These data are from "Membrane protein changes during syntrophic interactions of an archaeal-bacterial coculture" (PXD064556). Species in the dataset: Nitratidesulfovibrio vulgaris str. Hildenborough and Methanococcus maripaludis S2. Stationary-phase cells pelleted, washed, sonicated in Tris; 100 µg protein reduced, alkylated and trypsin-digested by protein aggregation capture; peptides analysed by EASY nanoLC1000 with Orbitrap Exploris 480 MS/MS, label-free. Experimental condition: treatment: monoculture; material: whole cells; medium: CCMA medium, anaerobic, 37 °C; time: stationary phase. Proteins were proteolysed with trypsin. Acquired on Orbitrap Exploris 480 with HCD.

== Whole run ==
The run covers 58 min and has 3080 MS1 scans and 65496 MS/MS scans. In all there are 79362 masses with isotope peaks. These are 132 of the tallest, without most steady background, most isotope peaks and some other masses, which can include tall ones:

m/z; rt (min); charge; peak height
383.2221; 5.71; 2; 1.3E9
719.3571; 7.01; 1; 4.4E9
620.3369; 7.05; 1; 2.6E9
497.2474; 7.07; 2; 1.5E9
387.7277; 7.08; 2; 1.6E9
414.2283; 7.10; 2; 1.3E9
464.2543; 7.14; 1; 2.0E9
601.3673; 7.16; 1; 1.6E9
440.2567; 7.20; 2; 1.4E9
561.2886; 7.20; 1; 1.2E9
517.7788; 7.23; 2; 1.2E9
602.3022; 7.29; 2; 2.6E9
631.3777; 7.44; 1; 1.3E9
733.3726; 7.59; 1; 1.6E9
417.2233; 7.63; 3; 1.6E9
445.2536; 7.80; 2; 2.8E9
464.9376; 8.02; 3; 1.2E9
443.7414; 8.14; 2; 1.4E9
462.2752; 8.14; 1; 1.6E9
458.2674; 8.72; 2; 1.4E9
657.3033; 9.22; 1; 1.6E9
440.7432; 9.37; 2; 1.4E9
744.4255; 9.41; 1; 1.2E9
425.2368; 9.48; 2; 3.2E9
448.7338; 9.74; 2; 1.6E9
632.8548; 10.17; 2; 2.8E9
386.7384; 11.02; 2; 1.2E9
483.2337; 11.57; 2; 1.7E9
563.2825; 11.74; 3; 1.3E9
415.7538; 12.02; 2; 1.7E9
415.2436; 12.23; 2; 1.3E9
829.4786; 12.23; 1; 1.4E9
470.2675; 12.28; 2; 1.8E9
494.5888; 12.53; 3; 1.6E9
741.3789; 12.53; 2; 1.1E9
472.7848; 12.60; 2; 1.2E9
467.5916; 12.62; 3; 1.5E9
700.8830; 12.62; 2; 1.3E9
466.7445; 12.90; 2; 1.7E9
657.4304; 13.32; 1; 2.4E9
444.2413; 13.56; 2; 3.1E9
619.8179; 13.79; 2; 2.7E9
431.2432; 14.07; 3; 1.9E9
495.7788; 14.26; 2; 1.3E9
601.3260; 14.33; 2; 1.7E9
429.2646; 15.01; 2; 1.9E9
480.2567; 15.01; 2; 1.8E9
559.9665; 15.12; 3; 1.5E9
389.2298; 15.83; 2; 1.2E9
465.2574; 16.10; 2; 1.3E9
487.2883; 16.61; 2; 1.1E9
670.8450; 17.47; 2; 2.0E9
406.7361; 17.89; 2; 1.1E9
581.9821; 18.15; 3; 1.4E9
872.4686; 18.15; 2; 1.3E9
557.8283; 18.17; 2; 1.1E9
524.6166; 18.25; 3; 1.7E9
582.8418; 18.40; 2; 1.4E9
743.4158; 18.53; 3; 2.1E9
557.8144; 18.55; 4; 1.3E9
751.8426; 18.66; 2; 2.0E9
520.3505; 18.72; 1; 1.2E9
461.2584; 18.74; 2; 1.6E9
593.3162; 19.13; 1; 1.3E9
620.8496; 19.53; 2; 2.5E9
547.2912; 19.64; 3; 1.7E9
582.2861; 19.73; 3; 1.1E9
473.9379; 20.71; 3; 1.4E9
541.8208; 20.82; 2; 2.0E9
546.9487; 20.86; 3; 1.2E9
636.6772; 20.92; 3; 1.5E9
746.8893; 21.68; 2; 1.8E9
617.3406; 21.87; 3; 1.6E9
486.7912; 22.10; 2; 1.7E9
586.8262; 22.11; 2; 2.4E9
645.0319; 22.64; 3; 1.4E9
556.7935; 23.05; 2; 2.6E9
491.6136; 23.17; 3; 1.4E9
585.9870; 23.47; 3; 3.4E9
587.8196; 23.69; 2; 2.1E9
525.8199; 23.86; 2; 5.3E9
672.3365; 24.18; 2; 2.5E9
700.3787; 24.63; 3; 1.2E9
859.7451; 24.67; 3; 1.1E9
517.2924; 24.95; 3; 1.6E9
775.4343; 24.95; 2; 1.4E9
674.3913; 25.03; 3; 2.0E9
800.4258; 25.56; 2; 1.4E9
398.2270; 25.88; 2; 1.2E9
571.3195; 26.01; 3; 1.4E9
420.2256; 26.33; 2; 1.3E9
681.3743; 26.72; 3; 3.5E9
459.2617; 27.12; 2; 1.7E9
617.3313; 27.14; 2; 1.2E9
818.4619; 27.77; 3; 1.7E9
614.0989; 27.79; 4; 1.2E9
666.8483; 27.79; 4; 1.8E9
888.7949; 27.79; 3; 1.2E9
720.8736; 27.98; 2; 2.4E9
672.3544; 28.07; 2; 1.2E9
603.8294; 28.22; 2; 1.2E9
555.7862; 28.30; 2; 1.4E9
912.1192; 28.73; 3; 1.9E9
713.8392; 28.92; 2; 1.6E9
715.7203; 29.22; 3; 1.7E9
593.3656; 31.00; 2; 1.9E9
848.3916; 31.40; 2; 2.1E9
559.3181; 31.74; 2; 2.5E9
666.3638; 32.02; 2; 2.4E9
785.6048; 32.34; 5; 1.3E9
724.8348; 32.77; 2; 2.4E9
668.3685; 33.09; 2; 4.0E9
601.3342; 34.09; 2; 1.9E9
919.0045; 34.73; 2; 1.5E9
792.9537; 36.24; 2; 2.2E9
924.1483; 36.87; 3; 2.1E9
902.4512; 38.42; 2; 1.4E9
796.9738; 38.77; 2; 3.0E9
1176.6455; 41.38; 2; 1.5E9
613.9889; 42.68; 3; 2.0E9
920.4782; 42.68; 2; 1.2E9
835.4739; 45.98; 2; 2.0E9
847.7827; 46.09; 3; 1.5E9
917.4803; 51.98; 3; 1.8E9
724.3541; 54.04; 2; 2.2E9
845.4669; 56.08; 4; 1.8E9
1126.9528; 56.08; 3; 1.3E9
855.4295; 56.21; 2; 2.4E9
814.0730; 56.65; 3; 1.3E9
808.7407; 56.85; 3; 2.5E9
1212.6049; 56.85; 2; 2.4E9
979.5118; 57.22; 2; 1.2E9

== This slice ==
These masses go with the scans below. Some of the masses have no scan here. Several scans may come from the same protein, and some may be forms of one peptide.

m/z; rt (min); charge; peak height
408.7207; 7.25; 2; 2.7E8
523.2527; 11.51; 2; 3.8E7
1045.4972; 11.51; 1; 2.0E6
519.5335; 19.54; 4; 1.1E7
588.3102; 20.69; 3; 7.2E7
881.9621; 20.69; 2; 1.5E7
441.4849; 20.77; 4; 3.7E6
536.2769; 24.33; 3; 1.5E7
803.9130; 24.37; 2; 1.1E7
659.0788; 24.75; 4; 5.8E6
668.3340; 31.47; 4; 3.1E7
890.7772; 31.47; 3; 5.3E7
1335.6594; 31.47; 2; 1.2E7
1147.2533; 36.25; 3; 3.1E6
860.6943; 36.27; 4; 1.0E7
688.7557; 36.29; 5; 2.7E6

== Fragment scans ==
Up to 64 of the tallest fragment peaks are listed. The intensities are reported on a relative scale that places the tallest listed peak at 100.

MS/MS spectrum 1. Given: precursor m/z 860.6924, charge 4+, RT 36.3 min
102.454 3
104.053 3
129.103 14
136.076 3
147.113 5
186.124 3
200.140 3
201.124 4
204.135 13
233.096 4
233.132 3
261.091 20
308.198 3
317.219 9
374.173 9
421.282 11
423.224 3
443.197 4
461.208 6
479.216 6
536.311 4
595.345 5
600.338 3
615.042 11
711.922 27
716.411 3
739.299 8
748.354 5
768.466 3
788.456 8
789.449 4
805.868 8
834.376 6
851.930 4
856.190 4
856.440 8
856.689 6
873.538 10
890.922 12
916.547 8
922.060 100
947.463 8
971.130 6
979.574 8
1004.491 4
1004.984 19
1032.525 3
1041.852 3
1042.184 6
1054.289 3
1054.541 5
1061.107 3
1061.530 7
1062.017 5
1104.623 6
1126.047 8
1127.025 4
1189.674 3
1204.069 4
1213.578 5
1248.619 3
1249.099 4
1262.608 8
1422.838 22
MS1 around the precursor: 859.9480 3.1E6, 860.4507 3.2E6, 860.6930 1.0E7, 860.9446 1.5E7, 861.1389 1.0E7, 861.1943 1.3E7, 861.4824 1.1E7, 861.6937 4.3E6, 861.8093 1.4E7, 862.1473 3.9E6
Candidates, best first:
#1 GYRAEEAYRNLGDDGLIDLESSVKSGDVILGK [90%]
Labelled peaks:
- b18 2+, 1004.984
- y1-H2O, 129.103
- y2, 204.135
- b16 2+, 890.922
- y3, 317.219
- b17 2+, 947.463
- b14 2+, 805.868
- y9, 916.547
- b20 2+, 1126.047
- parent-NH3 4+, 856.440
- y8, 788.456
- b23 2+, 1262.608
- b19 2+, 1061.530
- parent-NH3 4+ isotope, 856.689
- b27 3+, 971.130
- b29 3+ isotope, 1042.184
- b15 2+, 834.376
- y1, 147.113
- b13 2+, 748.354
- y12 2+, 595.345
- parent-H2O 4+, 856.190
- b22-H2O 2+, 1204.069
- y12, 1189.674
- y14 2+, 716.411
- imm Y, 136.076
- y2-H2O, 186.124
- b29 3+, 1041.852

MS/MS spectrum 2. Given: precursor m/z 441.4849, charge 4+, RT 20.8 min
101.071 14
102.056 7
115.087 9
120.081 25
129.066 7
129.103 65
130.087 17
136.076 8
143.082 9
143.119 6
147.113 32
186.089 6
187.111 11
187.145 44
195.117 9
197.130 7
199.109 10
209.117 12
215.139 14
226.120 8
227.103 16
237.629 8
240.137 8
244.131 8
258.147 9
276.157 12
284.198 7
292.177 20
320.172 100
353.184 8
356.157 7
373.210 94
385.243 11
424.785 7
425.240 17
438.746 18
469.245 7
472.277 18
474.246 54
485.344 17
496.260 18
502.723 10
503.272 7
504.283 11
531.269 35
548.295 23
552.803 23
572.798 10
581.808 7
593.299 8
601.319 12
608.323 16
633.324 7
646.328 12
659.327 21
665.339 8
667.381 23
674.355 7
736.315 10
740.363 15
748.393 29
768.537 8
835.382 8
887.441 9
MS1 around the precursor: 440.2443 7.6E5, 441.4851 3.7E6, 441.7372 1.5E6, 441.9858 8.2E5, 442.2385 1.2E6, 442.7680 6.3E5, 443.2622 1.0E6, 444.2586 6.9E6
Candidates, best first:
#1 RYPGGQLDKFEVPEK [99%]
Labelled peaks:
- b2, 320.172
- y3, 373.210
- y1-H2O, 129.103
- b4, 474.246
- b5, 531.269
- y1, 147.113
- y6, 748.393
- imm F, 120.081
- y9 2+, 552.803
- b6, 659.327
- a2, 292.177
- y4, 472.277
- y8 2+, 496.260
- y7 2+, 438.746
- y1-NH3, 130.087
- y10-NH3 2+, 608.323
- internal-PE, 227.103
- imm Q, 101.071
- b11 2+, 646.328
- y2, 276.157
- b3 2+, 209.117
- y5, 601.319
- y3 2+, 187.111
- internal-LDKF, 504.283
- b10-H2O 2+, 572.798
- internal-PE-CO, 199.109
- b8, 887.441
- y2-H2O, 258.147
- b4 2+, 237.629
- imm Y, 136.076
- internal-DK, 244.131
- y12-NH3 2+, 665.339
- a5, 503.272
- b10 2+, 581.808
- internal-VP, 197.130
- imm E, 102.056
- internal-GQ, 186.089

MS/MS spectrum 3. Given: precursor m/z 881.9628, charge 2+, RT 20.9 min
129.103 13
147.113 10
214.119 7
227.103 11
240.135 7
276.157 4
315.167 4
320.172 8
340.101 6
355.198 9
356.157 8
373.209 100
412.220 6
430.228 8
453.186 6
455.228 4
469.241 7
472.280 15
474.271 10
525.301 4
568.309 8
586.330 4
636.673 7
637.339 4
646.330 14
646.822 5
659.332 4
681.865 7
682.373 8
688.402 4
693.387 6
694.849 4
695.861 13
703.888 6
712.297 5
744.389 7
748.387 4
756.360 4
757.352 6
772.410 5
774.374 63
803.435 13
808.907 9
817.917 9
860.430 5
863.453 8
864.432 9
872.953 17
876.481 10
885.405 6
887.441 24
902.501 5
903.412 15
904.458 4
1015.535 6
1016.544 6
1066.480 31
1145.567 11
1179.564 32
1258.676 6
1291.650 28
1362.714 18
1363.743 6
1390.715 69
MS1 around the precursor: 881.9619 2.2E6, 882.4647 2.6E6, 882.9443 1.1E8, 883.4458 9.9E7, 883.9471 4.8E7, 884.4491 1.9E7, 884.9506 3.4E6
The same neutral mass as scan 2, at another charge and at about the same time. Recurring here: that scan's b6, b8, b11 2+, y1, y2, y3, y4 and y6.
Candidates, best first:
#1 RYPGGQLDKFEVPEK [99%]
Labelled peaks:
- y3, 373.209
- b12, 1390.715
- b11, 1291.650
- b8, 887.441
- a12, 1362.714
- parent-H2O 2+, 872.953
- y4, 472.280
- b11 2+, 646.330
- b12 2+, 695.861
- y1-H2O, 129.103
- b10-NH3, 1145.567
- internal-PE, 227.103
- y1, 147.113
- y7, 876.481
- y3-H2O, 355.198
- b14 2+, 808.907
- y7-NH3 2+, 430.228
- b2, 320.172
- b13 2+, 744.389
- b9 isotope, 1016.544
- b9, 1015.535
- b7, 772.410
- y2, 276.157
- b6, 659.332
- y6, 748.387
Looks chimeric with: VNTGTIIYEPGSSANNK, charge 2, m/z 882.94; its peaks: b2 214.119, b3 315.167, y8 774.374, y10 1066.480, y11 1179.564

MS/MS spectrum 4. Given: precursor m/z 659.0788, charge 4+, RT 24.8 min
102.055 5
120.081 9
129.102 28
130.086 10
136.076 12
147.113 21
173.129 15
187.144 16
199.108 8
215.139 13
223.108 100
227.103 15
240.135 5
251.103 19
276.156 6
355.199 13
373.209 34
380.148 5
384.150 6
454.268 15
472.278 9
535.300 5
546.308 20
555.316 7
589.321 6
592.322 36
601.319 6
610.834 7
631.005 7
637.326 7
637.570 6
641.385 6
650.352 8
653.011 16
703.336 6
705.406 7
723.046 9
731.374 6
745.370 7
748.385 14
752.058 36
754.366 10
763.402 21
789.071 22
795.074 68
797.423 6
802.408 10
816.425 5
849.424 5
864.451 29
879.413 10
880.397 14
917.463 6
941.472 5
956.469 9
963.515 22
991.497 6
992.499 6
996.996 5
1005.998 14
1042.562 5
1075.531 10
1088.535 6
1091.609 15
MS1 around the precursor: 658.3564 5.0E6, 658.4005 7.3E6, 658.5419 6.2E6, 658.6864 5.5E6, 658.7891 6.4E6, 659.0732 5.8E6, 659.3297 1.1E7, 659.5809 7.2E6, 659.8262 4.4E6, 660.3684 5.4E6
Compared with scan 3, this peptide measures about 870.38 Da heavier. Shared peaks include that scan's y1, y2, y3, y4 and y6.
Candidates, best first:
#1 SYESFEKRYPGGQLDKFEVPEK [99%]
Labelled peaks:
- a2, 223.108
- y20 3+, 795.074
- y19 3+, 752.058
- y3, 373.209
- y1-H2O, 129.102
- y1, 147.113
- b2, 251.103
- y4-H2O, 454.268
- internal-PE, 227.103
- y6, 748.385
- y3-H2O, 355.199
- imm Y, 136.076
- b15 2+, 879.413
- y1-NH3, 130.086
- b19 3+, 754.366
- imm F, 120.081
- y4, 472.278
- y18 3+, 723.046
- internal-PE-CO, 199.108
- y16 3+, 631.005
- y5, 601.319
- y2, 276.156
- imm E, 102.055
- y21 3+, 849.424
- b3, 380.148

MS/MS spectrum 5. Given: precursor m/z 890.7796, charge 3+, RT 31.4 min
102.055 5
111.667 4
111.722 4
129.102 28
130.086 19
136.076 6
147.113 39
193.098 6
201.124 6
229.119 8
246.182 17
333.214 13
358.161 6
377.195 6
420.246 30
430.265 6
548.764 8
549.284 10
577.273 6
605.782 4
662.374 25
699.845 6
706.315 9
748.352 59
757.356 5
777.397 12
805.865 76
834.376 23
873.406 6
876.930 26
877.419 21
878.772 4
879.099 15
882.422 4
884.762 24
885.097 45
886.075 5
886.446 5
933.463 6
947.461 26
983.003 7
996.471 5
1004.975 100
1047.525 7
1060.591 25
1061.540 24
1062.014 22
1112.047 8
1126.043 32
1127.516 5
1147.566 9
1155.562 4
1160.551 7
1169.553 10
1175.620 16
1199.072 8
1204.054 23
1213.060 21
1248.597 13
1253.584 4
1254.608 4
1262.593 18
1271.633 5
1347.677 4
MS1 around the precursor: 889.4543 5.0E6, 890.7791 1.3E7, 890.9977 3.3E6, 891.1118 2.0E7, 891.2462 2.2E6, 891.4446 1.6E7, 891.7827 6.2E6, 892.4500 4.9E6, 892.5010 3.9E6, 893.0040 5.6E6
Compared with scan 1, this peptide measures about 769.42 Da lighter. Shared peaks include that scan's b13 2+, b14 2+, b15 2+, b17 2+, b18 2+, b20 2+, b23 2+ and y1. Shifted by that mass: scan 1's y12 to 420.246 (y4 here).
Candidates, best first:
#1 GYRAEEAYRNLGDDGLIDLESSVK [99%]
Labelled peaks:
- b18 2+, 1004.975
- b14 2+, 805.865
- b13 2+, 748.352
- parent-NH3 3+, 885.097
- y1, 147.113
- b20 2+, 1126.043
- y4, 420.246
- y1-H2O, 129.102
- b17 2+, 947.461
- y6, 662.374
- y10, 1060.591
- parent-H2O 3+, 884.762
- b15 2+, 834.376
- b22-H2O 2+, 1204.054
- b22 2+, 1213.060
- y1-NH3, 130.086
- b23 2+, 1262.593
- y2, 246.182
- y11, 1175.620
- y3, 333.214
- y7, 777.397
- y5, 549.284
- b21 2+, 1169.553
- b6, 706.315
- y21 2+, 1147.566
- internal-ID, 229.119
- b9 2+, 548.764
- y20 2+, 1112.047
- y18 2+, 983.003
- b21-H2O 2+, 1160.551
- y19 2+, 1047.525
- b3, 377.195
- internal-ID-CO, 201.124
- b5, 577.273
- internal-DLE, 358.161
- imm Y, 136.076
- a2, 193.098
- imm E, 102.055
- b10 2+, 605.782
- y13, 1347.677

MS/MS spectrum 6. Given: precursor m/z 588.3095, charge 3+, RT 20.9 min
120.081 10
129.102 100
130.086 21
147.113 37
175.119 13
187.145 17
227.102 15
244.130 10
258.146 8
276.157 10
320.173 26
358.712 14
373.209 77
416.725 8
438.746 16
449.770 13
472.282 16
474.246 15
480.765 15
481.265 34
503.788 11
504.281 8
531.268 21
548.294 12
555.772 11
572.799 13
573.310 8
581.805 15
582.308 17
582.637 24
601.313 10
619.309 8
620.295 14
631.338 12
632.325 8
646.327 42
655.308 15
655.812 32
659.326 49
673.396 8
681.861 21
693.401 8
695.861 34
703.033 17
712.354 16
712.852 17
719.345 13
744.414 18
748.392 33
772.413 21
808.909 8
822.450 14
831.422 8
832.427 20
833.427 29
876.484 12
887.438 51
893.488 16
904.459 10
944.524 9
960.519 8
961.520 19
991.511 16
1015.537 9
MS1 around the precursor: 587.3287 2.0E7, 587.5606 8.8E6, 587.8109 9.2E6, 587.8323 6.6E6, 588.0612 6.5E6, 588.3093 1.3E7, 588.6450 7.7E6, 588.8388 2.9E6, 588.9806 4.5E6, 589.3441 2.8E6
The same neutral mass as scan 2, at another charge and at about the same time. Shared peaks include scan 2's b10 2+, b11 2+, y1, y2, y3, y4, y6 and y7 2+.
Candidates, best first:
#1 RYPGGQLDKFEVPEK [99%]
Labelled peaks:
- y1-H2O, 129.102
- y3, 373.209
- b8, 887.438
- b6, 659.326
- b11 2+, 646.327
- y1, 147.113
- b12 2+, 695.861
- y6, 748.392
- b2, 320.173
- parent-NH3 3+, 582.637
- b7, 772.413
- b5, 531.268
- y1-NH3, 130.086
- a7, 744.414
- parent-H2O 3+, 582.308
- y4, 472.282
- y8, 991.511
- y7 2+, 438.746
- b10 2+, 581.805
- internal-PE, 227.102
- b4, 474.246
- b10-H2O 2+, 572.799
- y7, 876.484
- y2, 276.157
- internal-DK, 244.130
- imm F, 120.081
- b9, 1015.537
- y2-H2O, 258.146
- b14 2+, 808.909
- internal-LDKF, 504.281

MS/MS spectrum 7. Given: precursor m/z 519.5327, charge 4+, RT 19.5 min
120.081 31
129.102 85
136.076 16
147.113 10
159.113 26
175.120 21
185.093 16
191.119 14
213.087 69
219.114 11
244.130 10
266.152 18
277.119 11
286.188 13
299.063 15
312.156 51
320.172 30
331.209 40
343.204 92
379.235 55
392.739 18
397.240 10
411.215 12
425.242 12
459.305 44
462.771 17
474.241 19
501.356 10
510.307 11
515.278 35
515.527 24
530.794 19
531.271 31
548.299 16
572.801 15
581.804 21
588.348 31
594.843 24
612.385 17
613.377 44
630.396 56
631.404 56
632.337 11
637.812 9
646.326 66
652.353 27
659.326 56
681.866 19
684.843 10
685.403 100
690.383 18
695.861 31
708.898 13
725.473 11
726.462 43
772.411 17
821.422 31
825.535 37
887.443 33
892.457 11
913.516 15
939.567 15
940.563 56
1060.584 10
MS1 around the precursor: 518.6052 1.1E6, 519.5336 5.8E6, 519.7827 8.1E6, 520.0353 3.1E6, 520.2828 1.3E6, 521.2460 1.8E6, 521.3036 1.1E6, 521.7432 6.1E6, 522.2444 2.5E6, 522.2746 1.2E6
Relative to scan 3, this peptide measures about 312.19 Da heavier. The peaks in common include scan 3's b2, b6, b7, b8, b11 2+ and b12 2+. Shifted by that mass: that scan's y1 to 459.305 (y4 here), y2 to 588.348 (y5 here), y3 to 685.403 (y6 here), y6 to 1060.584 (y9 here).
Candidates, best first:
#1 RYPGGQLDKFEVPEKGVR [99%]
Labelled peaks:
- y6, 685.403
- y6 2+, 343.204
- b11 2+, 646.326
- b6, 659.326
- y4, 459.305
- y3, 331.209
- parent-NH3 4+, 515.278
- b8, 887.443
- y5, 588.348
- imm F, 120.081
- b5, 531.271
- b12 2+, 695.861
- b2, 320.172
- y11 2+, 652.353
- parent-NH3 4+ isotope, 515.527
- y10 2+, 594.843
- b10 2+, 581.804
- y1, 175.120
- y9 2+, 530.794
- y7 2+, 392.739
- b7, 772.411
- imm Y, 136.076
- y8, 913.516
- b10-H2O 2+, 572.801
- y12 2+, 708.898
- internal-FE, 277.119
- b16-H2O 2+, 892.457
- internal-DK, 244.130
- y9, 1060.584
- b11-NH3 2+, 637.812

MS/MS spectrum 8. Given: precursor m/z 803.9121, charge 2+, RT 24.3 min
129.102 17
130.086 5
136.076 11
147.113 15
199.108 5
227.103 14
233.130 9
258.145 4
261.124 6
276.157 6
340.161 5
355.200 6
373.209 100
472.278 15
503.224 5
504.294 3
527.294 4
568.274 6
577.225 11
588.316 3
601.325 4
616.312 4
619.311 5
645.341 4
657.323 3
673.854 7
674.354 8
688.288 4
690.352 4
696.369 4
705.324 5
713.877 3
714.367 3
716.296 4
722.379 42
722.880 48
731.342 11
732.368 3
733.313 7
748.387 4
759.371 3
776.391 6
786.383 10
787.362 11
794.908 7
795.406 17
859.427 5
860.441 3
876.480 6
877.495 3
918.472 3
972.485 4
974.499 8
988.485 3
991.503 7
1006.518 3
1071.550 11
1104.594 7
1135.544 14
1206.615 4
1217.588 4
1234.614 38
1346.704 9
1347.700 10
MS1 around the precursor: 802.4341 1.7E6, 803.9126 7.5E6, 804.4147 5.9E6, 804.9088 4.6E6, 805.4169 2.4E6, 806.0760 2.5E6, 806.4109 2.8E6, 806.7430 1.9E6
Compared with scan 6, this peptide measures about 156.10 Da lighter. Shared peaks include that scan's y1, y2, y3, y4, y6, y7 and y8. Shifted by that mass, divided by the ion's charge: that scan's b6 to 503.224 (b5 here), b7 to 616.312 (b6 here), b8 to 731.342 (b7 here), b9 to 859.427 (b8 here), b11 2+ to 568.274 (b10 2+ here).
Candidates, best first:
#1 YPGGQLDKFEVPEK [99%]
Labelled peaks:
- y3, 373.209
- y13 2+ isotope, 722.880
- y13 2+, 722.379
- b11, 1234.614
- y1-H2O, 129.102
- parent-NH3 2+, 795.406
- y4, 472.278
- y1, 147.113
- b10, 1135.544
- internal-PE, 227.103
- imm Y, 136.076
- b7, 731.342
- y12 isotope, 1347.700
- a2, 233.130
- y12, 1346.704
- y8-NH3, 974.499
- y12 2+ isotope, 674.354
- y12 2+, 673.854
- y8, 991.503
- parent-H2O 2+, 794.908
- y9, 1104.594
- y2, 276.157
- y7, 876.480
- y3-H2O, 355.200
- b10 2+, 568.274
- b2, 261.124
- b8, 859.427
- y1-NH3, 130.086
- internal-PGGQ, 340.161
- internal-PE-CO, 199.108
- b5, 503.224
- a11, 1206.615
- y5, 601.325
- y11 2+, 645.341
- y6, 748.387
- b11-NH3, 1217.588
- y2-H2O, 258.145
- b6, 616.312
- b9-H2O, 988.485
- y13-NH3 2+, 713.877
- b12-H2O 2+, 657.323
- a6, 588.316

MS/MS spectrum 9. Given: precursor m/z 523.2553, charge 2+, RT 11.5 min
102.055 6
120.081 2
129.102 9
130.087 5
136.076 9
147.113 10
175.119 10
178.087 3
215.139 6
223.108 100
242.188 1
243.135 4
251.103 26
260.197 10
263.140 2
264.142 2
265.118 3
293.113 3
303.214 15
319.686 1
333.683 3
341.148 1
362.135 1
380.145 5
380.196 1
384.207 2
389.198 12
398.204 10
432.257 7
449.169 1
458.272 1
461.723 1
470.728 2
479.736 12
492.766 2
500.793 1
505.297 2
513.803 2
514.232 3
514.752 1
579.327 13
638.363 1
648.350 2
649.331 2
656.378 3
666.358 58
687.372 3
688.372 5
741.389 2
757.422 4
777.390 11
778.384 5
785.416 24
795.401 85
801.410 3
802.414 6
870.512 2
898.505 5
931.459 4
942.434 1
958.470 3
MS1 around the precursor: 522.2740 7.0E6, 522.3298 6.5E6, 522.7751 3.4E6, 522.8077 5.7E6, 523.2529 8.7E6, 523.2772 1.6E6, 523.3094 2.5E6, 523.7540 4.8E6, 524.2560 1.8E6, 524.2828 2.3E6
Candidates, best first:
#1 SYESFEKR [99%]
Labelled peaks:
- a2, 223.108
- y6, 795.401
- y5, 666.358
- b2, 251.103
- y2, 303.214
- y4, 579.327
- y6-H2O 2+, 389.198
- y7 2+, 479.736
- y6-H2O, 777.390
- y1, 175.119
- y6 2+, 398.204
- imm Y, 136.076
- y3, 432.257
- imm E, 102.055
- b3, 380.145
- internal-YE, 293.113
- y7, 958.470
- internal-YE-CO, 265.118
- y5 2+, 333.683
- y5-NH3, 649.331
- y7-H2O 2+, 470.728
- y5-H2O, 648.350
- imm F, 120.081
- b4-H2O, 449.169
- b3-H2O, 362.135
Looks chimeric with: TRISPTEIK, charge 2, m/z 522.81; its peaks: y1 147.113, y2 260.197, b4 458.272, b6 656.378, b7 785.416, b8 898.505

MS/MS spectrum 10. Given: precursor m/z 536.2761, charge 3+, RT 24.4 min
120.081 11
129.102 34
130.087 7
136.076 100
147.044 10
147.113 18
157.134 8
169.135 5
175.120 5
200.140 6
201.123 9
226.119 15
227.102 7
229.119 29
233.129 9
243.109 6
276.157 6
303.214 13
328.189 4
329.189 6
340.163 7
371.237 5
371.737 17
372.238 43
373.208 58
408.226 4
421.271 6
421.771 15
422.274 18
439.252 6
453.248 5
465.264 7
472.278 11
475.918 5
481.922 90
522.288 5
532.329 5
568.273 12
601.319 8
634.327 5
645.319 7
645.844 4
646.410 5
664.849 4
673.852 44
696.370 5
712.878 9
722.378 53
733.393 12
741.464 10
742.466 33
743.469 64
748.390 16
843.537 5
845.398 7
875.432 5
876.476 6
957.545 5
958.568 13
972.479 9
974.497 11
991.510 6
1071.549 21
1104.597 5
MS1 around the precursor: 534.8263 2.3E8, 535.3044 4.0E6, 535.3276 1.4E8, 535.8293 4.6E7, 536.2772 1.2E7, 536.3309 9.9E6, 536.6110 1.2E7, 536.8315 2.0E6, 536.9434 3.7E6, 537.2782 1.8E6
The same neutral mass as scan 8, at another charge and at about the same time. Recurring here: that scan's y4, y5, y6, y7, y8, y9, y12 2+ and y13 2+.
Candidates, best first:
#1 YPGGQLDKFEVPEK [99%]
Labelled peaks:
- imm Y, 136.076
- y13 3+, 481.922
- y3, 373.208
- y13 2+, 722.378
- y12 2+, 673.852
- y1-H2O, 129.102
- y1, 147.113
- y6, 748.390
- b10 2+, 568.273
- y4, 472.278
- imm F, 120.081
- a2, 233.129
- y5, 601.319
- y1-NH3, 130.087
- internal-PGGQ, 340.163
- y2, 276.157
- y8, 991.510
- y7, 876.476
- internal-GGQ, 243.109
- y9, 1104.597
- internal-PGGQL, 453.248
- y12-H2O 2+, 664.849

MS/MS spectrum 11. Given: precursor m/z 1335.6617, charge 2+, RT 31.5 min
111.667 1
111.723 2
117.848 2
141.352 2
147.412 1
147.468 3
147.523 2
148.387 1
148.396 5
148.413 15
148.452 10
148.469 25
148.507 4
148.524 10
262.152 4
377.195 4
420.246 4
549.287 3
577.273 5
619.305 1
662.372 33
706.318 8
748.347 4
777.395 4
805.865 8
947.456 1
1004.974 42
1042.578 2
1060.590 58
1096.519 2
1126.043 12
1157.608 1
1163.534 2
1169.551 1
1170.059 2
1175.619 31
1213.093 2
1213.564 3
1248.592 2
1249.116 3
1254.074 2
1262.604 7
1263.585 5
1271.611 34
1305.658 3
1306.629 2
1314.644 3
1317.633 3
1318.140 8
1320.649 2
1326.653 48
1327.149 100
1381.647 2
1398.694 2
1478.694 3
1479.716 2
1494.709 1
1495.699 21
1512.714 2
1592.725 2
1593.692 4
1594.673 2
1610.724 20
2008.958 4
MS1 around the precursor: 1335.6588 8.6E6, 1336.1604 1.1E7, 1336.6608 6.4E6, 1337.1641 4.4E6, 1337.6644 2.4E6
The same neutral mass as scan 5, in a different charge state and at about the same time. The peaks in common include scan 5's b21 2+, b23 2+, y4, y5, y6, y7, y10 and y11.
Candidates, best first:
#1 GYRAEEAYRNLGDDGLIDLESSVK [99%]
Labelled peaks:
- parent-NH3 2+, 1327.149
- y10, 1060.590
- parent-H2O 2+, 1326.653
- b18 2+, 1004.974
- y6, 662.372
- y11, 1175.619
- b13, 1495.699
- b14, 1610.724
- b20 2+, 1126.043
- b14 2+, 805.865
- b6, 706.318
- b23 2+, 1262.604
- b5, 577.273
- b14-NH3, 1593.692
- y4, 420.246
- y7, 777.395
- b13 2+, 748.347
- b18, 2008.958
- b3, 377.195
- y5, 549.287
- b21 2+ isotope, 1170.059
- b23-NH3 2+, 1254.074
- b14-H2O, 1592.725
- y10-H2O, 1042.578
- b9, 1096.519
- b11-NH3, 1306.629
- b17 2+, 947.456
- y11-H2O, 1157.608
- b21 2+, 1169.551

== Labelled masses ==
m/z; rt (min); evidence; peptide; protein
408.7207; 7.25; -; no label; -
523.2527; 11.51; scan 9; SYESFEKR; rpoB1
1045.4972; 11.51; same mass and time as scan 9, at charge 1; SYESFEKR; rpoB1
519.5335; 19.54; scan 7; RYPGGQLDKFEVPEKGVR; rpoB1
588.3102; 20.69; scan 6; RYPGGQLDKFEVPEK; rpoB1
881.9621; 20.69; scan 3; RYPGGQLDKFEVPEK; rpoB1
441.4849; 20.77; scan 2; RYPGGQLDKFEVPEK; rpoB1
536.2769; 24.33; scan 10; YPGGQLDKFEVPEK; rpoB1
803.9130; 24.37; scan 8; YPGGQLDKFEVPEK; rpoB1
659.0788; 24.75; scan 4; SYESFEKRYPGGQLDKFEVPEK; rpoB1
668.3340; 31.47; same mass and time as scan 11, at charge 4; GYRAEEAYRNLGDDGLIDLESSVK; rpoB1
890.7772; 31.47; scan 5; GYRAEEAYRNLGDDGLIDLESSVK; rpoB1
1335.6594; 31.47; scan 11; GYRAEEAYRNLGDDGLIDLESSVK; rpoB1
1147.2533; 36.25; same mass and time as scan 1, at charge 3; GYRAEEAYRNLGDDGLIDLESSVKSGDVILGK; rpoB1
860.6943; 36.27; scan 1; GYRAEEAYRNLGDDGLIDLESSVKSGDVILGK; rpoB1
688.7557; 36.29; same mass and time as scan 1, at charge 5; GYRAEEAYRNLGDDGLIDLESSVKSGDVILGK; rpoB1

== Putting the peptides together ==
- Scans 1, 2, 3, 4, 5, 6, 7, 8, 9, 10 and 11: 7 peptides of DNA-directed RNA polymerase subunit beta (rpoB1, Q6LXI9). These scans cover residues 242-298 of its 611 residues.